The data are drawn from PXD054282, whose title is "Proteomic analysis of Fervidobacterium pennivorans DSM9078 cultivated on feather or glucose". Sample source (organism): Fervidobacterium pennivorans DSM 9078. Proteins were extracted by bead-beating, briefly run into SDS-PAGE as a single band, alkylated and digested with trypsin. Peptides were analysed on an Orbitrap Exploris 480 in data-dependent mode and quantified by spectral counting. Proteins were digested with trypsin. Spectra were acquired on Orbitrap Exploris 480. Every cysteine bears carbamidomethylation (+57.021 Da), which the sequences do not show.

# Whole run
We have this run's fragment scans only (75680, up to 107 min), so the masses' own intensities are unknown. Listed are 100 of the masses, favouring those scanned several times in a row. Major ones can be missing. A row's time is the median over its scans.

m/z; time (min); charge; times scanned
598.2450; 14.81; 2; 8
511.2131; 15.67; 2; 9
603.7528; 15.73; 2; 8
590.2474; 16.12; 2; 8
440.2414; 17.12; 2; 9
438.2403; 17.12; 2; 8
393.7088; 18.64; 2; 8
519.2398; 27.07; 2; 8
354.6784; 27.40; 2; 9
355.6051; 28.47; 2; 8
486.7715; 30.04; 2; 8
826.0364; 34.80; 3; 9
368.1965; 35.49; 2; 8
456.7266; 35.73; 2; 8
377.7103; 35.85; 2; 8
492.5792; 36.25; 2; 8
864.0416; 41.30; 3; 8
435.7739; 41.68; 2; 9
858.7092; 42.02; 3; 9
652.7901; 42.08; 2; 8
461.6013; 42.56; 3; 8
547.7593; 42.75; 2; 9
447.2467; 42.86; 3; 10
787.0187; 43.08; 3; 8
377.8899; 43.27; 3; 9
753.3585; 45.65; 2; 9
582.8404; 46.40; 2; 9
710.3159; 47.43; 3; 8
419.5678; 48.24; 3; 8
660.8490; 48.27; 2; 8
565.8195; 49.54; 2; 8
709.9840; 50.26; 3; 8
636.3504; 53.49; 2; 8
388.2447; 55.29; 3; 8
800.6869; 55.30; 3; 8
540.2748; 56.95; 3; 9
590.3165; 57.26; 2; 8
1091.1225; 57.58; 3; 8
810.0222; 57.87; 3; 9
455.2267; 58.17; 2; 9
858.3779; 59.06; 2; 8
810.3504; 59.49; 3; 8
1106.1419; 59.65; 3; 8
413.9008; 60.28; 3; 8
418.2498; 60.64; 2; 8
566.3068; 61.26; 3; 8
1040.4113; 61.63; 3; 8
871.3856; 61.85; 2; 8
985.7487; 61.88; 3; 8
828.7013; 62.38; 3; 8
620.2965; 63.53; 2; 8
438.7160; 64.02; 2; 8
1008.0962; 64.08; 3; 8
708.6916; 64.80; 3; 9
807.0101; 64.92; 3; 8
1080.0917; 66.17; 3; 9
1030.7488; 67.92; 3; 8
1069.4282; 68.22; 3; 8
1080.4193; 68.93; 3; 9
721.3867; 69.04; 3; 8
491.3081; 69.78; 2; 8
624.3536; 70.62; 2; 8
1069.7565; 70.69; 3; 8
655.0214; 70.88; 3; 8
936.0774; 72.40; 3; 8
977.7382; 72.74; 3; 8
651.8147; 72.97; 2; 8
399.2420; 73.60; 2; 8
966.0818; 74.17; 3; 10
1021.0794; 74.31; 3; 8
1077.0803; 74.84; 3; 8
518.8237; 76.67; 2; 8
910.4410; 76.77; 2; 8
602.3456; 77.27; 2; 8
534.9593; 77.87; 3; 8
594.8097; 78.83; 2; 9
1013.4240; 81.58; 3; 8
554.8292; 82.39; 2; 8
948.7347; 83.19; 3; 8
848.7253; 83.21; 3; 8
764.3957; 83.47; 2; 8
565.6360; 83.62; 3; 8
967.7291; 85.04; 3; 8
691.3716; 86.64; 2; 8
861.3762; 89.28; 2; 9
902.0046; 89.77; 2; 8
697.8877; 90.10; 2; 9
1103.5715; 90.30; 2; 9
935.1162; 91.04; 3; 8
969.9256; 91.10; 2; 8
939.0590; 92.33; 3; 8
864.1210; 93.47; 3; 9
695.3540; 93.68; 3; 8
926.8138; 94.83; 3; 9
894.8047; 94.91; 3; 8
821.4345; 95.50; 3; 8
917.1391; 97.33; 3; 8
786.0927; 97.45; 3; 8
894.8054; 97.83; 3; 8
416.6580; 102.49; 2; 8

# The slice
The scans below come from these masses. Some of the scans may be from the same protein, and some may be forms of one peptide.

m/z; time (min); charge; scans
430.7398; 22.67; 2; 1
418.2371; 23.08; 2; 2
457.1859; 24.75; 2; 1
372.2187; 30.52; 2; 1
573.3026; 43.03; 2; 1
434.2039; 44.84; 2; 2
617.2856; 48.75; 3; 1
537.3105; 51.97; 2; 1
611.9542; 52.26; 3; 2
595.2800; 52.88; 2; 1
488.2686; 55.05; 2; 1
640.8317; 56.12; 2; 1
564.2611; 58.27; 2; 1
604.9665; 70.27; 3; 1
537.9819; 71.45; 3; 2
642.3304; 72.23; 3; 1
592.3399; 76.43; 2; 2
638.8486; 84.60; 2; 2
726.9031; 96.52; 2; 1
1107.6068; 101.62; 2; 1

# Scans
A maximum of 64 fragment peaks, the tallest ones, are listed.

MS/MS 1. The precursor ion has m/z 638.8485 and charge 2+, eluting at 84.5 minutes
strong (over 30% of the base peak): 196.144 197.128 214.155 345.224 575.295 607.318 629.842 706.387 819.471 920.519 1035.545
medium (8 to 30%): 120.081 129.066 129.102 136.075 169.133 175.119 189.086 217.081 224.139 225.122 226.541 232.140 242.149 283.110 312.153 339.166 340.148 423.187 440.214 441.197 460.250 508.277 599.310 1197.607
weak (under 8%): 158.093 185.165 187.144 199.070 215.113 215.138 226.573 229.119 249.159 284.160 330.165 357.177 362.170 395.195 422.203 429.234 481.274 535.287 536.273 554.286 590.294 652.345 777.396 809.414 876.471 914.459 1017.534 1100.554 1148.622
Peak annotations:
- 1035.545: y9
- 706.387: y6
- 214.155: a2
- 345.224: y3
- 607.318: y5
- 197.128: internal TI-H2O
- 920.519: y8
- 819.471: y7
- 629.842: precursor-H2O++
- 441.197: b4-NH3
- 175.119: y1
- 225.122: b2-NH3
- 460.250: y4
- 120.081: Imm-F
- 339.166: b3-H2O
- 224.139: b2-H2O
- 217.081: internal DT
- 340.148: b3-NH3
- 189.086: internal DT-CO
- 242.149: b2
- 440.214: b4-H2O
- 232.140: y2
- 312.153: internal IDT-H2O
- 330.165: internal IDT
- 1148.622: y10
- 187.144: internal TI-CO
- 199.070: internal DT-H2O
- 1017.534: y9-H2O
- 554.286: b5-NH3
- 362.170: internal VFD
- 914.459: b8-H2O
- 158.093: y1-NH3
- 215.113: y2-NH3
- 229.119: internal ID
- 590.294: y5-NH3
- 429.234: internal DTIV
- 215.138: internal TI
- 357.177: b3
Possible identities:
  QIDTIVFDLGR (prob. 99%)
From: Haloacid dehalogenase superfamily protein, subfamily IA, variant 3 with third motif having DD or ED (Ferpe_0734, H9UBG1)
Further peaks fit a co-eluting peptide: APNVVVNDIIVSEATIEK/3 at m/z 637.69, with b5 481.274, y7 777.396, b8 809.414, y8 876.471

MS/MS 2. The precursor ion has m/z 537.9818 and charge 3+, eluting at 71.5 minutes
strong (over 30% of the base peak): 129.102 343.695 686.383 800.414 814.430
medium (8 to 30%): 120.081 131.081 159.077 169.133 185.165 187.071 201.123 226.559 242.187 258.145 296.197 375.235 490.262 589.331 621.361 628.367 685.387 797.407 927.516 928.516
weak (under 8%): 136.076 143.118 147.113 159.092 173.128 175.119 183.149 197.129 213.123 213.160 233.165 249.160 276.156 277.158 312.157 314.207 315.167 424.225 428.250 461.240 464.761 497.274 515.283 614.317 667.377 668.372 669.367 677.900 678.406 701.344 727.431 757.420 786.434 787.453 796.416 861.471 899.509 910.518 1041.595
Peak annotations:
- 800.414: y7
- 129.102: y1-H2O
- 131.081: a2
- 159.077: b2
- 928.516: y8
- 201.123: y2-NH3
- 258.145: b3
- 296.197: internal LSL-H2O
- 621.361: y11++
- 678.406: y12++ 13C
- 147.113: y1
- 677.900: y12++
- 727.431: y13++
- 314.207: internal LSL
- 464.761: y8++
- 1041.595: y9
- 461.240: y4
- 315.167: y3-NH3
Possible identities:
  SAVLSLLKPIEENAK (prob. 99%)
From: Haloacid dehalogenase superfamily protein, subfamily IA, variant 3 with third motif having DD or ED (Ferpe_0734, H9UBG1)
Further peaks fit a co-eluting peptide: KGEISLGEIPVDLSR/3 at m/z 538.30, with y1 175.119, y3 375.235, b4 428.250, y4 490.262, b5 515.283, y5 589.331, b6 628.367, b7 685.387, y6 686.383, b8 814.430, b9 927.516

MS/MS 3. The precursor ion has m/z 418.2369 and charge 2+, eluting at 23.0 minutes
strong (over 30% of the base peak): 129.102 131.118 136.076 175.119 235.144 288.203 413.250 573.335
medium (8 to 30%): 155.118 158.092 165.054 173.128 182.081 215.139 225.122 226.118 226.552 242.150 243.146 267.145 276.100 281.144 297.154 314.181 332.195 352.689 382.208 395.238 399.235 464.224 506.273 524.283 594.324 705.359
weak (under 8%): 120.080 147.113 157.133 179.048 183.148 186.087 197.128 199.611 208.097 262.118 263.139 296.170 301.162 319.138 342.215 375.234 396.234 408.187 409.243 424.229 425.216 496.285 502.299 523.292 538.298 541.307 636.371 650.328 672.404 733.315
Peak annotations:
- 136.076: Imm-Y
- 129.102: y1-H2O
- 235.144: a2
- 573.335: y6
- 242.150: internal AGI
- 314.181: y3-H2O
- 332.195: y3
- 502.299: y5
- 263.139: b2
- 147.113: y1
- 672.404: y7
Possible identities:
  YVAGIGQK (prob. 98%)
From: GAF domain-containing protein (Ferpe_1826, H9UED4)

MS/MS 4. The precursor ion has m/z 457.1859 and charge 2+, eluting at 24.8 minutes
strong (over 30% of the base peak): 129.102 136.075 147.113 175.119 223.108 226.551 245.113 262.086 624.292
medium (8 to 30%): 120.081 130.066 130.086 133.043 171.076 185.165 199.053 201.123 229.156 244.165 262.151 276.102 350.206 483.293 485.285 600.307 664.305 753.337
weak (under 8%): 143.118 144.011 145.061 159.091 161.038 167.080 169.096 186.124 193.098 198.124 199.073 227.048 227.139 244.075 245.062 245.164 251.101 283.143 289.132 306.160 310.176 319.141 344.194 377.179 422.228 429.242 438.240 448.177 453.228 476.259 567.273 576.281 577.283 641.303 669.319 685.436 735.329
Peak annotations:
- 624.292: y5
- 175.119: y1
- 262.086: a2
- 120.081: Imm-F
- 133.043: a1
- 753.337: y6
- 567.273: y4
- 453.228: y3
- 289.132: y2-NH3
- 735.329: y6-H2O
- 448.177: precursor-H2O++
- 306.160: y2
- 319.141: internal GNF
Possible identities:
  CEGNFMR (prob. 99%)
From: GAF domain-containing protein (Ferpe_1826, H9UED4)

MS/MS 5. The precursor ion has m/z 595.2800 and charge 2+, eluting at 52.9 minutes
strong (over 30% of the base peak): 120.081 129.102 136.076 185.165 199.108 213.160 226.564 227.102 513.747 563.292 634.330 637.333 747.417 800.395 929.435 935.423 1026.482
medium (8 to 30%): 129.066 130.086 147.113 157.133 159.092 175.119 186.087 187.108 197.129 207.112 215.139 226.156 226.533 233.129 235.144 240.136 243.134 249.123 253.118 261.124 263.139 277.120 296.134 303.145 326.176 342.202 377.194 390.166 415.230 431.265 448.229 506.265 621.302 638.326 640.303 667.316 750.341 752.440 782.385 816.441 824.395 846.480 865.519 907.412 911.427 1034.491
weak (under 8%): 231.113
Peak annotations:
- 136.076: Imm-Y
- 800.395: y6
- 929.435: y7
- 513.747: y8++
- 637.333: y5
- 1026.482: y8
- 175.119: y1
- 233.129: a2
- 911.427: y7-H2O
- 782.385: y6-H2O
- 261.124: b2
- 390.166: b3
Possible identities:
  YPEYGEYIR (prob. 99%)
From: Haloacid dehalogenase superfamily protein, subfamily IA, variant 3 with third motif having DD or ED (Ferpe_0734, H9UBG1)

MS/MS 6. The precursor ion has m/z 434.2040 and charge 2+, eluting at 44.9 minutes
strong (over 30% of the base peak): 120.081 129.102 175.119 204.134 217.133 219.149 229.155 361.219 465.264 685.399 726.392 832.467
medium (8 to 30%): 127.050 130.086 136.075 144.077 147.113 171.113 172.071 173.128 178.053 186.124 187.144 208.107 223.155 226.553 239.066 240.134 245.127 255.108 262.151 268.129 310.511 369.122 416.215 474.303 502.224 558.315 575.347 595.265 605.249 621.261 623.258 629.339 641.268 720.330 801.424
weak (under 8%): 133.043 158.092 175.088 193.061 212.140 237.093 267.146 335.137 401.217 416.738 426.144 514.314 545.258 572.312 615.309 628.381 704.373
Peak annotations: none
Possible identities: unknown

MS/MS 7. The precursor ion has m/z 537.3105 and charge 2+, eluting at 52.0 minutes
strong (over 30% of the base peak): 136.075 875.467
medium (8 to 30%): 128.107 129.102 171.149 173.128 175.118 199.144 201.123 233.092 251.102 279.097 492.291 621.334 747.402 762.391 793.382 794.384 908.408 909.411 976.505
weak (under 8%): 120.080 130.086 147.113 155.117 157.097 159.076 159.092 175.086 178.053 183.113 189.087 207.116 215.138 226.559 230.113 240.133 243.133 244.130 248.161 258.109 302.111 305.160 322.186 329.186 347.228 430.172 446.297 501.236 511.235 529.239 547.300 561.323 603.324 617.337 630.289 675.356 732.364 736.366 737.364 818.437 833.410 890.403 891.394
Peak annotations:
- 875.467: y7
- 762.391: y6
- 171.149: a2
- 199.144: b2
- 175.118: y1
- 675.356: y5
- 547.300: y4
Possible identities:
  VVISQLQMR (prob. 99%)
From: GAF domain-containing protein (Ferpe_1826, H9UED4)
Further peaks fit a co-eluting peptide: VTGAWDVVTK/2 at m/z 538.29, with y1 147.113, b2 201.123, y2 248.161, y3 347.228, y4 446.297, y5 561.323, b6 630.289, y6 747.402, y7 818.437, y9 976.505

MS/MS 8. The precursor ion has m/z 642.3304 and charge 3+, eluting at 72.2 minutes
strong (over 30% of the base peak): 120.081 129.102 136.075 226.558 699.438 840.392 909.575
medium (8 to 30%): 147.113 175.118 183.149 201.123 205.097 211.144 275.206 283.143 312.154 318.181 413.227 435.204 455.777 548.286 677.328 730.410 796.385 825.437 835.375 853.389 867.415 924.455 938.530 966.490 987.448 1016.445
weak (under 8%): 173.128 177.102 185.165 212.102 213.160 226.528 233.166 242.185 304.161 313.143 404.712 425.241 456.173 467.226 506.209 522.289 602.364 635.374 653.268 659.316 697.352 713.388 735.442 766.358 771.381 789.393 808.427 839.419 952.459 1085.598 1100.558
Peak annotations:
- 136.075: Imm-Y
- 120.081: Imm-F
- 840.392: y6
- 987.448: y7
- 677.328: y5
- 548.286: y4
- 867.415: b14-NH3++
- 175.118: y1
- 435.204: y3
- 413.227: b7++
- 825.437: b7
- 938.530: b8
- 456.173: internal PNED
- 404.712: b7-NH3++
- 1085.598: b9
- 659.316: y5-H2O
- 304.161: y2
- 242.185: b2
- 1100.558: y8
- 212.102: internal PN
- 808.427: b7-NH3
Possible identities:
  KIKPNEDIFYELMER (prob. 99%)
From: Haloacid dehalogenase superfamily protein, subfamily IA, variant 3 with third motif having DD or ED (Ferpe_0734, H9UBG1)

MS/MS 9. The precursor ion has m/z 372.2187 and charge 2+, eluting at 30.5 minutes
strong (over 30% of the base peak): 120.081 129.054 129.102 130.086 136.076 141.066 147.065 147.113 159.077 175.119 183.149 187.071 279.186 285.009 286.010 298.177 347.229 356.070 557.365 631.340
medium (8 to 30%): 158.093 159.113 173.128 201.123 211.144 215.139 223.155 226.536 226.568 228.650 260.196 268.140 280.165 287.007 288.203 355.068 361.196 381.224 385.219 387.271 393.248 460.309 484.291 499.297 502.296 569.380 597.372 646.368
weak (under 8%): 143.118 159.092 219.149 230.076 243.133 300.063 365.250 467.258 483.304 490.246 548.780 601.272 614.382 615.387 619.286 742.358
Peak annotations:
- 279.186: y5++
- 129.102: y1-H2O
- 147.113: y1
- 557.365: y5
- 159.077: a2
- 347.229: y3
- 130.086: y1-NH3
- 187.071: b2
- 298.177: internal PIS
- 460.309: y4
- 260.196: y2
- 280.165: internal PIS-H2O
Possible identities:
  ADPISIK (prob. 98%)
From: Uncharacterized protein (Ferpe_1912, H9UEL8)

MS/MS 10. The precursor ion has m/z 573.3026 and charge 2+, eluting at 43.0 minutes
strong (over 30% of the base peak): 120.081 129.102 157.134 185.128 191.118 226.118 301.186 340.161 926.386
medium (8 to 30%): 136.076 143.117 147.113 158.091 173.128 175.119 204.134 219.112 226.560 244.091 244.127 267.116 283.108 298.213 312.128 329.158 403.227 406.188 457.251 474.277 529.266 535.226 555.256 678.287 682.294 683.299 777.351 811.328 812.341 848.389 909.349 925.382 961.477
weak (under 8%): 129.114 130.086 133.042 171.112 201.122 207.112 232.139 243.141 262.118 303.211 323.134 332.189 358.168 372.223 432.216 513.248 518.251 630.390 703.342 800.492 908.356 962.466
Peak annotations:
- 185.128: b2
- 129.102: y1-H2O
- 157.134: a2
- 848.389: y8
- 678.287: y6
- 777.351: y7
- 298.213: b3
- 147.113: y1
- 204.134: y2
- 961.477: y9
- 403.227: y4
- 529.266: y10-NH3++
- 518.251: y5
- 332.189: y3
- 130.086: y1-NH3
- 133.042: Imm-C(cam)
Possible identities:
  ALLAVCDAQGK (prob. 99%)
From: GAF domain-containing protein (Ferpe_1826, H9UED4)
Further peaks fit a co-eluting peptide: AFNEFECAR/2 at m/z 572.25, with y1 175.119, b2 219.112, y3 406.188, y4 535.226, y5 682.294, y7 925.382

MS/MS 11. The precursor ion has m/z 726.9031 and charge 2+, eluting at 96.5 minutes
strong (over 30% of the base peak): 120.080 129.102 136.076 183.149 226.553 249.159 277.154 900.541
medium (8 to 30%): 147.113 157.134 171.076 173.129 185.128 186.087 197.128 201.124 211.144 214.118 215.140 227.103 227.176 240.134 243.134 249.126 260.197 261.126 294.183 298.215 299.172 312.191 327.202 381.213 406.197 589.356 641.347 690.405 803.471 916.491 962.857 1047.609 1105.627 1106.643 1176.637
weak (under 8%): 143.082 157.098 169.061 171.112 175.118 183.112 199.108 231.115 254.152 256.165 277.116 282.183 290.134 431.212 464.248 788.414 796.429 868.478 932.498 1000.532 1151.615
Peak annotations:
- 249.159: a2
- 136.076: Imm-Y
- 900.541: y8
- 129.102: y1-H2O
- 120.080: Imm-F
- 277.154: b2
- 294.183: internal PIT-H2O
- 641.347: internal PITTLD
- 406.197: b3
- 1047.609: y9
- 690.405: y6
- 260.197: y2
- 147.113: y1
- 312.191: internal PIT
- 589.356: y5
- 431.212: internal TTLD
Possible identities:
  YLEFPITTLDLK (prob. 99%)
From: Uncharacterized protein (Ferpe_1912, H9UEL8)

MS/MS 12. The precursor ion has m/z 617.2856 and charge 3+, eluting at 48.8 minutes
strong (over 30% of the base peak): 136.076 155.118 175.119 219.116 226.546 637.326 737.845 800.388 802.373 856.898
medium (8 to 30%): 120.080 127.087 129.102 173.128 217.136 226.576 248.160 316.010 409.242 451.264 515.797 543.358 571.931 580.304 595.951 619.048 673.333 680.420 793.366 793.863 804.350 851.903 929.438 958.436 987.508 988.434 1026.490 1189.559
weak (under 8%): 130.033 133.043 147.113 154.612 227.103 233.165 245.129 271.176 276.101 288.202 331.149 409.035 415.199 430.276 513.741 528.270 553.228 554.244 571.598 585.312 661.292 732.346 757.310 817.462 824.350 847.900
Against scan 5, the neutral mass is about 660.29 Da heavier. Recurring here: scan 5's y1, y5, y6, y7, y8 and y8++.
Peak annotations:
- 802.373: y12++
- 136.076: Imm-Y
- 219.116: a2
- 175.119: y1
- 800.388: y6
- 737.845: y11++
- 637.326: y5
- 595.951: precursor-CH4SO+++
- 1026.490: y8
- 793.863: y12-NH3++
- 851.903: y13++
- 793.366: y12-H2O++
- 451.264: y3
- 929.438: y7
- 673.333: y10++
- 580.304: y4
- 1189.559: y9
- 271.176: y2-NH3
- 227.103: internal PE
- 661.292: b5
- 824.350: b6
- 513.741: y8++
- 331.149: b5++
- 553.228: internal YPEY
- 288.202: y2
Possible identities:
  M[+15.9949]VEERYPEYGEYIR (prob. 99%)
From: Haloacid dehalogenase superfamily protein, subfamily IA, variant 3 with third motif having DD or ED (Ferpe_0734, H9UBG1)

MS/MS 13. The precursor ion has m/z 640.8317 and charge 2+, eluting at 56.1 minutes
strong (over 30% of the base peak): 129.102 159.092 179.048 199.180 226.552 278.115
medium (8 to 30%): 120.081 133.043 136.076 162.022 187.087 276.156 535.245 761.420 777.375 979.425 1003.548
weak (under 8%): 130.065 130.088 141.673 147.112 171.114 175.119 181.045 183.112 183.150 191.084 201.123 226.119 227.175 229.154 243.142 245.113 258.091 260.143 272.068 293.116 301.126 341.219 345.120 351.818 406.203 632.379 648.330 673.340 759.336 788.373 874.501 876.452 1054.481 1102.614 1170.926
Peak annotations:
- 179.048: y1
- 278.115: y2
- 199.180: a2
- 136.076: Imm-Y
- 133.043: Imm-C(cam)
- 761.420: b6
- 1003.548: b8
- 227.175: b2
- 874.501: b7
- 632.379: b5
- 1054.481: y8
- 1102.614: b9
- 341.219: b3
Possible identities:
  LINKYEIEVC (prob. 99%)
From: GAF domain-containing protein (Ferpe_1826, H9UED4)

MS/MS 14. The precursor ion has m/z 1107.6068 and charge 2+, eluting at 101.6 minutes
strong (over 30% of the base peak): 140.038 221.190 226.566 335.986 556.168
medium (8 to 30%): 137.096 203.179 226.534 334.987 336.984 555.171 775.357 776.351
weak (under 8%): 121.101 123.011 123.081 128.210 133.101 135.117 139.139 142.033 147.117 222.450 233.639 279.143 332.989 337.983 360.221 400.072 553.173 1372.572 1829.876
Peak annotations: none
Possible identities: no reliable match

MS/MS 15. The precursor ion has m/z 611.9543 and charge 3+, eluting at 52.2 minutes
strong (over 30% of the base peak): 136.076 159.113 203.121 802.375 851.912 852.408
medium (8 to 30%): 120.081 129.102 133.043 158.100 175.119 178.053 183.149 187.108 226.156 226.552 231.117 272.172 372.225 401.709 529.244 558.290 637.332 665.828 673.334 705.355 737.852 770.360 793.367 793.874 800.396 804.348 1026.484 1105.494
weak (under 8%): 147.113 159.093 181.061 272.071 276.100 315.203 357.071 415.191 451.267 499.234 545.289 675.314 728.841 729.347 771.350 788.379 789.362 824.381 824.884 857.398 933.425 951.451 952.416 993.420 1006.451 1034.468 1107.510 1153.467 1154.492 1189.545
Compared with scan 12, the neutral mass is about 15.99 Da lighter. The peaks in common include scan 12's y5, y6, y8, y9, y10++, y11++, y12++ and y13++.
Peak annotations:
- 802.375: y12++
- 203.121: a2
- 136.076: Imm-Y
- 852.408: y13++ 13C
- 851.912: y13++
- 175.119: y1
- 737.852: y11++
- 800.396: y6
- 1026.484: y8
- 637.332: y5
- 793.874: y12-H2O++ 13C
- 793.367: y12-H2O++
- 231.117: b2
- 673.334: y10++
- 451.267: y3
- 1034.468: b8
- 1189.545: y9
- 729.347: y11-NH3++
- 415.191: internal EER
- 728.841: y11-H2O++
Possible identities:
  MVEERYPEYGEYIR (prob. 99%)
From: Haloacid dehalogenase superfamily protein, subfamily IA, variant 3 with third motif having DD or ED (Ferpe_0734, H9UBG1)

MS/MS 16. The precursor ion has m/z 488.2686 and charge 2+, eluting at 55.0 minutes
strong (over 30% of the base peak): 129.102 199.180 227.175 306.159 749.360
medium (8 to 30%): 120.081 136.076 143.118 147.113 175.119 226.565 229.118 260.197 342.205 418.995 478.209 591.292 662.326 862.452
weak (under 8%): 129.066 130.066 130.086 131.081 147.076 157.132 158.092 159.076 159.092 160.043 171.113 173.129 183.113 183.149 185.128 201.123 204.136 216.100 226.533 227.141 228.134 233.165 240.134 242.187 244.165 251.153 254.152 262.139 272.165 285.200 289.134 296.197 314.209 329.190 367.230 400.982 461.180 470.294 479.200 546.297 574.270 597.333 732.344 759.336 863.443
Peak annotations:
- 749.360: y7
- 199.180: a2
- 306.159: y2
- 227.175: b2
- 175.119: y1
- 591.292: y5
- 478.209: y4
- 662.326: y6
- 862.452: y8
- 143.118: internal IG-CO
- 171.113: internal IG
- 201.123: internal LS
- 158.092: y1-NH3
- 296.197: b3-H2O
- 173.129: internal LS-CO
- 289.134: y2-NH3
- 159.076: internal SA
- 131.081: internal SA-CO
- 314.209: b3
- 367.230: b4-H2O
- 157.132: internal AI-CO
- 574.270: y5-NH3
- 183.113: internal LS-H2O
- 461.180: y4-NH3
- 732.344: y7-NH3
- 185.128: internal AI
Possible identities:
  LLSAIGDMR (prob. 99%)
From: GAF domain-containing protein (Ferpe_1826, H9UED4)

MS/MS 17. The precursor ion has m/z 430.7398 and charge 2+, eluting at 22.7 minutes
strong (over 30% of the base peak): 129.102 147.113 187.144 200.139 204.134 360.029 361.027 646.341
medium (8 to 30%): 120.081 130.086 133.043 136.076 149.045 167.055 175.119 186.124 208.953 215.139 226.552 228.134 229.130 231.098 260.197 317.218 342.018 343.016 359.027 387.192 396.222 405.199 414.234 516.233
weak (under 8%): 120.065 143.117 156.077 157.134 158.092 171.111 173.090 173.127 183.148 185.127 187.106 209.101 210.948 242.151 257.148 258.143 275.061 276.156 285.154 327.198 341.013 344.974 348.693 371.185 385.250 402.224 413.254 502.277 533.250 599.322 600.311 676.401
Peak annotations:
- 187.144: a2
- 129.102: y1-H2O
- 646.341: y5
- 147.113: y1
- 130.086: y1-NH3
- 215.139: b2
- 405.199: y3
- 516.233: y4-NH3
- 387.192: y3-H2O
- 276.156: y2
- 258.143: y2-H2O
Possible identities:
  TILQEEK (prob. 98%)
From: GAF domain-containing protein (Ferpe_1826, H9UED4)

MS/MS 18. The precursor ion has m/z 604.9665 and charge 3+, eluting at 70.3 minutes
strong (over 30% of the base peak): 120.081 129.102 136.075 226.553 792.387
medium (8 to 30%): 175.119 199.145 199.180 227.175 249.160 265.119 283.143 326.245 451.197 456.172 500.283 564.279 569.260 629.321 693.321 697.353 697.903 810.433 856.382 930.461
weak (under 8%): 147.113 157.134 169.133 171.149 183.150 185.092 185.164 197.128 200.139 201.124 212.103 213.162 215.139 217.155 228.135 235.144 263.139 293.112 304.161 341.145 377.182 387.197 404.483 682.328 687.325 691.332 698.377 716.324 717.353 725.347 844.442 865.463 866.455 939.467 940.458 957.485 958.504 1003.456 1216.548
Peak annotations:
- 136.075: Imm-Y
- 120.081: Imm-F
- 792.387: y6-CH4SO
- 693.321: y5
- 856.382: y6
- 456.172: internal PNED
- 564.279: y4
- 629.321: y5-CH4SO
- 697.353: b6
- 175.119: y1
- 500.283: y4-CH4SO
- 810.433: b7
- 451.197: y3
- 1003.456: y7
- 716.324: internal PNEDIF
- 304.161: y2
- 341.145: internal PNE
- 387.197: y3-CH4SO
Possible identities:
  IKPNEDIFYELM[+15.9949]ER (prob. 99%)
From: Haloacid dehalogenase superfamily protein, subfamily IA, variant 3 with third motif having DD or ED (Ferpe_0734, H9UBG1)

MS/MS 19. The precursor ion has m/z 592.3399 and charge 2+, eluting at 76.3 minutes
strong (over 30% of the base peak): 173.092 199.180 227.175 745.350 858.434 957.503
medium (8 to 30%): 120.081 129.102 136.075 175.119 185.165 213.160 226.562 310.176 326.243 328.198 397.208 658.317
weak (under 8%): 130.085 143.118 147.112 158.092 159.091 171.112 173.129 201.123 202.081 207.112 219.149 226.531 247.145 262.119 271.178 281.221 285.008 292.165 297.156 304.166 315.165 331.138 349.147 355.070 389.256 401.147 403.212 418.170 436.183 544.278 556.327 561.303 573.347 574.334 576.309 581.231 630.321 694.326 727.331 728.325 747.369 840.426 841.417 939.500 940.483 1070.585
Peak annotations:
- 199.180: a2
- 227.175: b2
- 957.503: y8
- 858.434: y7
- 745.350: y6
- 185.165: internal LV-CO
- 120.081: Imm-F
- 397.208: y3
- 326.243: b3
- 213.160: internal LV
- 129.102: y1-H2O
- 310.176: y2
- 136.075: Imm-Y
- 658.317: y5
- 544.278: y4
- 147.112: y1
- 1070.585: y9
- 202.081: internal SN
- 349.147: internal SNF
- 436.183: internal SNFS
- 840.426: y7-H2O
- 940.483: y8-NH3
- 201.123: internal LS
- 315.165: internal LSN
- 292.165: y2-H2O
- 728.325: y6-NH3
- 130.085: y1-NH3
- 262.119: internal NF
- 331.138: internal SNF-H2O
- 939.500: y8-H2O
- 173.129: internal LS-CO
- 297.156: internal LSN-H2O
Possible identities:
  LLVLSNFSYK (prob. 99%)
From: Haloacid dehalogenase superfamily protein, subfamily IA, variant 3 with third motif having DD or ED (Ferpe_0734, H9UBG1)

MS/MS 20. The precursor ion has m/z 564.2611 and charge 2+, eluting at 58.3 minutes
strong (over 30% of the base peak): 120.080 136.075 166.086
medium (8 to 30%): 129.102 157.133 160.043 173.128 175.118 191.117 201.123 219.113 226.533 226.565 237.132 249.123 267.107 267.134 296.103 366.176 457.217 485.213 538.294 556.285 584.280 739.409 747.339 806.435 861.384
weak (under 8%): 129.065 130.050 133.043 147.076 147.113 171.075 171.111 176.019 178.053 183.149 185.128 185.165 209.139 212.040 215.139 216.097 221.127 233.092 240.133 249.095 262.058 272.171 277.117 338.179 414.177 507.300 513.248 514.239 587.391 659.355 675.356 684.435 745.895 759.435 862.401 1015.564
Peak annotations:
- 120.080: Imm-F
- 166.086: y1
- 136.075: Imm-Y
- 485.213: b4
- 584.280: b5
- 191.117: a2
- 747.339: b6
- 556.285: a5
- 267.134: y2
- 861.384: b7
- 457.217: a4
- 219.113: b2
- 267.107: internal EH
- 366.176: internal EHV
- 249.123: y2-H2O
- 237.132: internal HV
- 414.177: internal FEH
- 216.097: internal NT
- 514.239: internal HVYN
- 209.139: internal HV-CO
- 277.117: internal FE
Possible identities:
  AFEHVYNTF (prob. 99%)
From: Haloacid dehalogenase superfamily protein, subfamily IA, variant 3 with third motif having DD or ED (Ferpe_0734, H9UBG1)

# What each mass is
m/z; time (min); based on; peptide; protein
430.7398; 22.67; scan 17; TILQEEK; GAF domain-containing protein (H9UED4)
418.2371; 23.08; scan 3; YVAGIGQK; GAF domain-containing protein (H9UED4)
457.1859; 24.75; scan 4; CEGNFMR; GAF domain-containing protein (H9UED4)
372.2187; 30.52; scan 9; ADPISIK; Uncharacterized protein (H9UEL8)
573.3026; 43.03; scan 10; ALLAVCDAQGK; GAF domain-containing protein (H9UED4)
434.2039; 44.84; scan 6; not assigned; -
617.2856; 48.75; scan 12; M[+15.9949]VEERYPEYGEYIR; Haloacid dehalogenase superfamily protein, subfamily IA, variant 3 with third motif having DD or ED (H9UBG1)
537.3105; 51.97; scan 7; VVISQLQMR; GAF domain-containing protein (H9UED4)
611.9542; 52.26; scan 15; MVEERYPEYGEYIR; Haloacid dehalogenase superfamily protein, subfamily IA, variant 3 with third motif having DD or ED (H9UBG1)
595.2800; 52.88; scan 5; YPEYGEYIR; Haloacid dehalogenase superfamily protein, subfamily IA, variant 3 with third motif having DD or ED (H9UBG1)
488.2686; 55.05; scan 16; LLSAIGDMR; GAF domain-containing protein (H9UED4)
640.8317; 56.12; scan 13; LINKYEIEVC; GAF domain-containing protein (H9UED4)
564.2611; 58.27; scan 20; AFEHVYNTF; Haloacid dehalogenase superfamily protein, subfamily IA, variant 3 with third motif having DD or ED (H9UBG1)
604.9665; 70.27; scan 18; IKPNEDIFYELM[+15.9949]ER; Haloacid dehalogenase superfamily protein, subfamily IA, variant 3 with third motif having DD or ED (H9UBG1)
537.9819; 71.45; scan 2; SAVLSLLKPIEENAK; Haloacid dehalogenase superfamily protein, subfamily IA, variant 3 with third motif having DD or ED (H9UBG1)
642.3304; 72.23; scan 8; KIKPNEDIFYELMER; Haloacid dehalogenase superfamily protein, subfamily IA, variant 3 with third motif having DD or ED (H9UBG1)
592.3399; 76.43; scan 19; LLVLSNFSYK; Haloacid dehalogenase superfamily protein, subfamily IA, variant 3 with third motif having DD or ED (H9UBG1)
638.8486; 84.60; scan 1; QIDTIVFDLGR; Haloacid dehalogenase superfamily protein, subfamily IA, variant 3 with third motif having DD or ED (H9UBG1)
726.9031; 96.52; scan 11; YLEFPITTLDLK; Uncharacterized protein (H9UEL8)
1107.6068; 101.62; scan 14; not assigned; -

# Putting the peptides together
- Scans 1, 2, 5, 8, 12, 15, 18, 19 and 20: 8 peptides of Haloacid dehalogenase superfamily protein, subfamily IA, variant 3 with third motif having DD or ED (Ferpe_0734, H9UBG1). These scans cover residues 5-15, 64-77, 81-95, 107-125 and 142-156 of its 206 residues.
- Scans 3, 4, 7, 10, 13, 16 and 17: 7 peptides of GAF domain-containing protein (Ferpe_1826, H9UED4). These scans cover residues 132-149, 197-211, 297-303, 377-387 and 394-403 of its 403 residues.
- Scans 9 and 11: 2 peptides of Uncharacterized protein (Ferpe_1912, H9UEL8). These scans cover residues 39-50 and 71-77 of its 833 residues.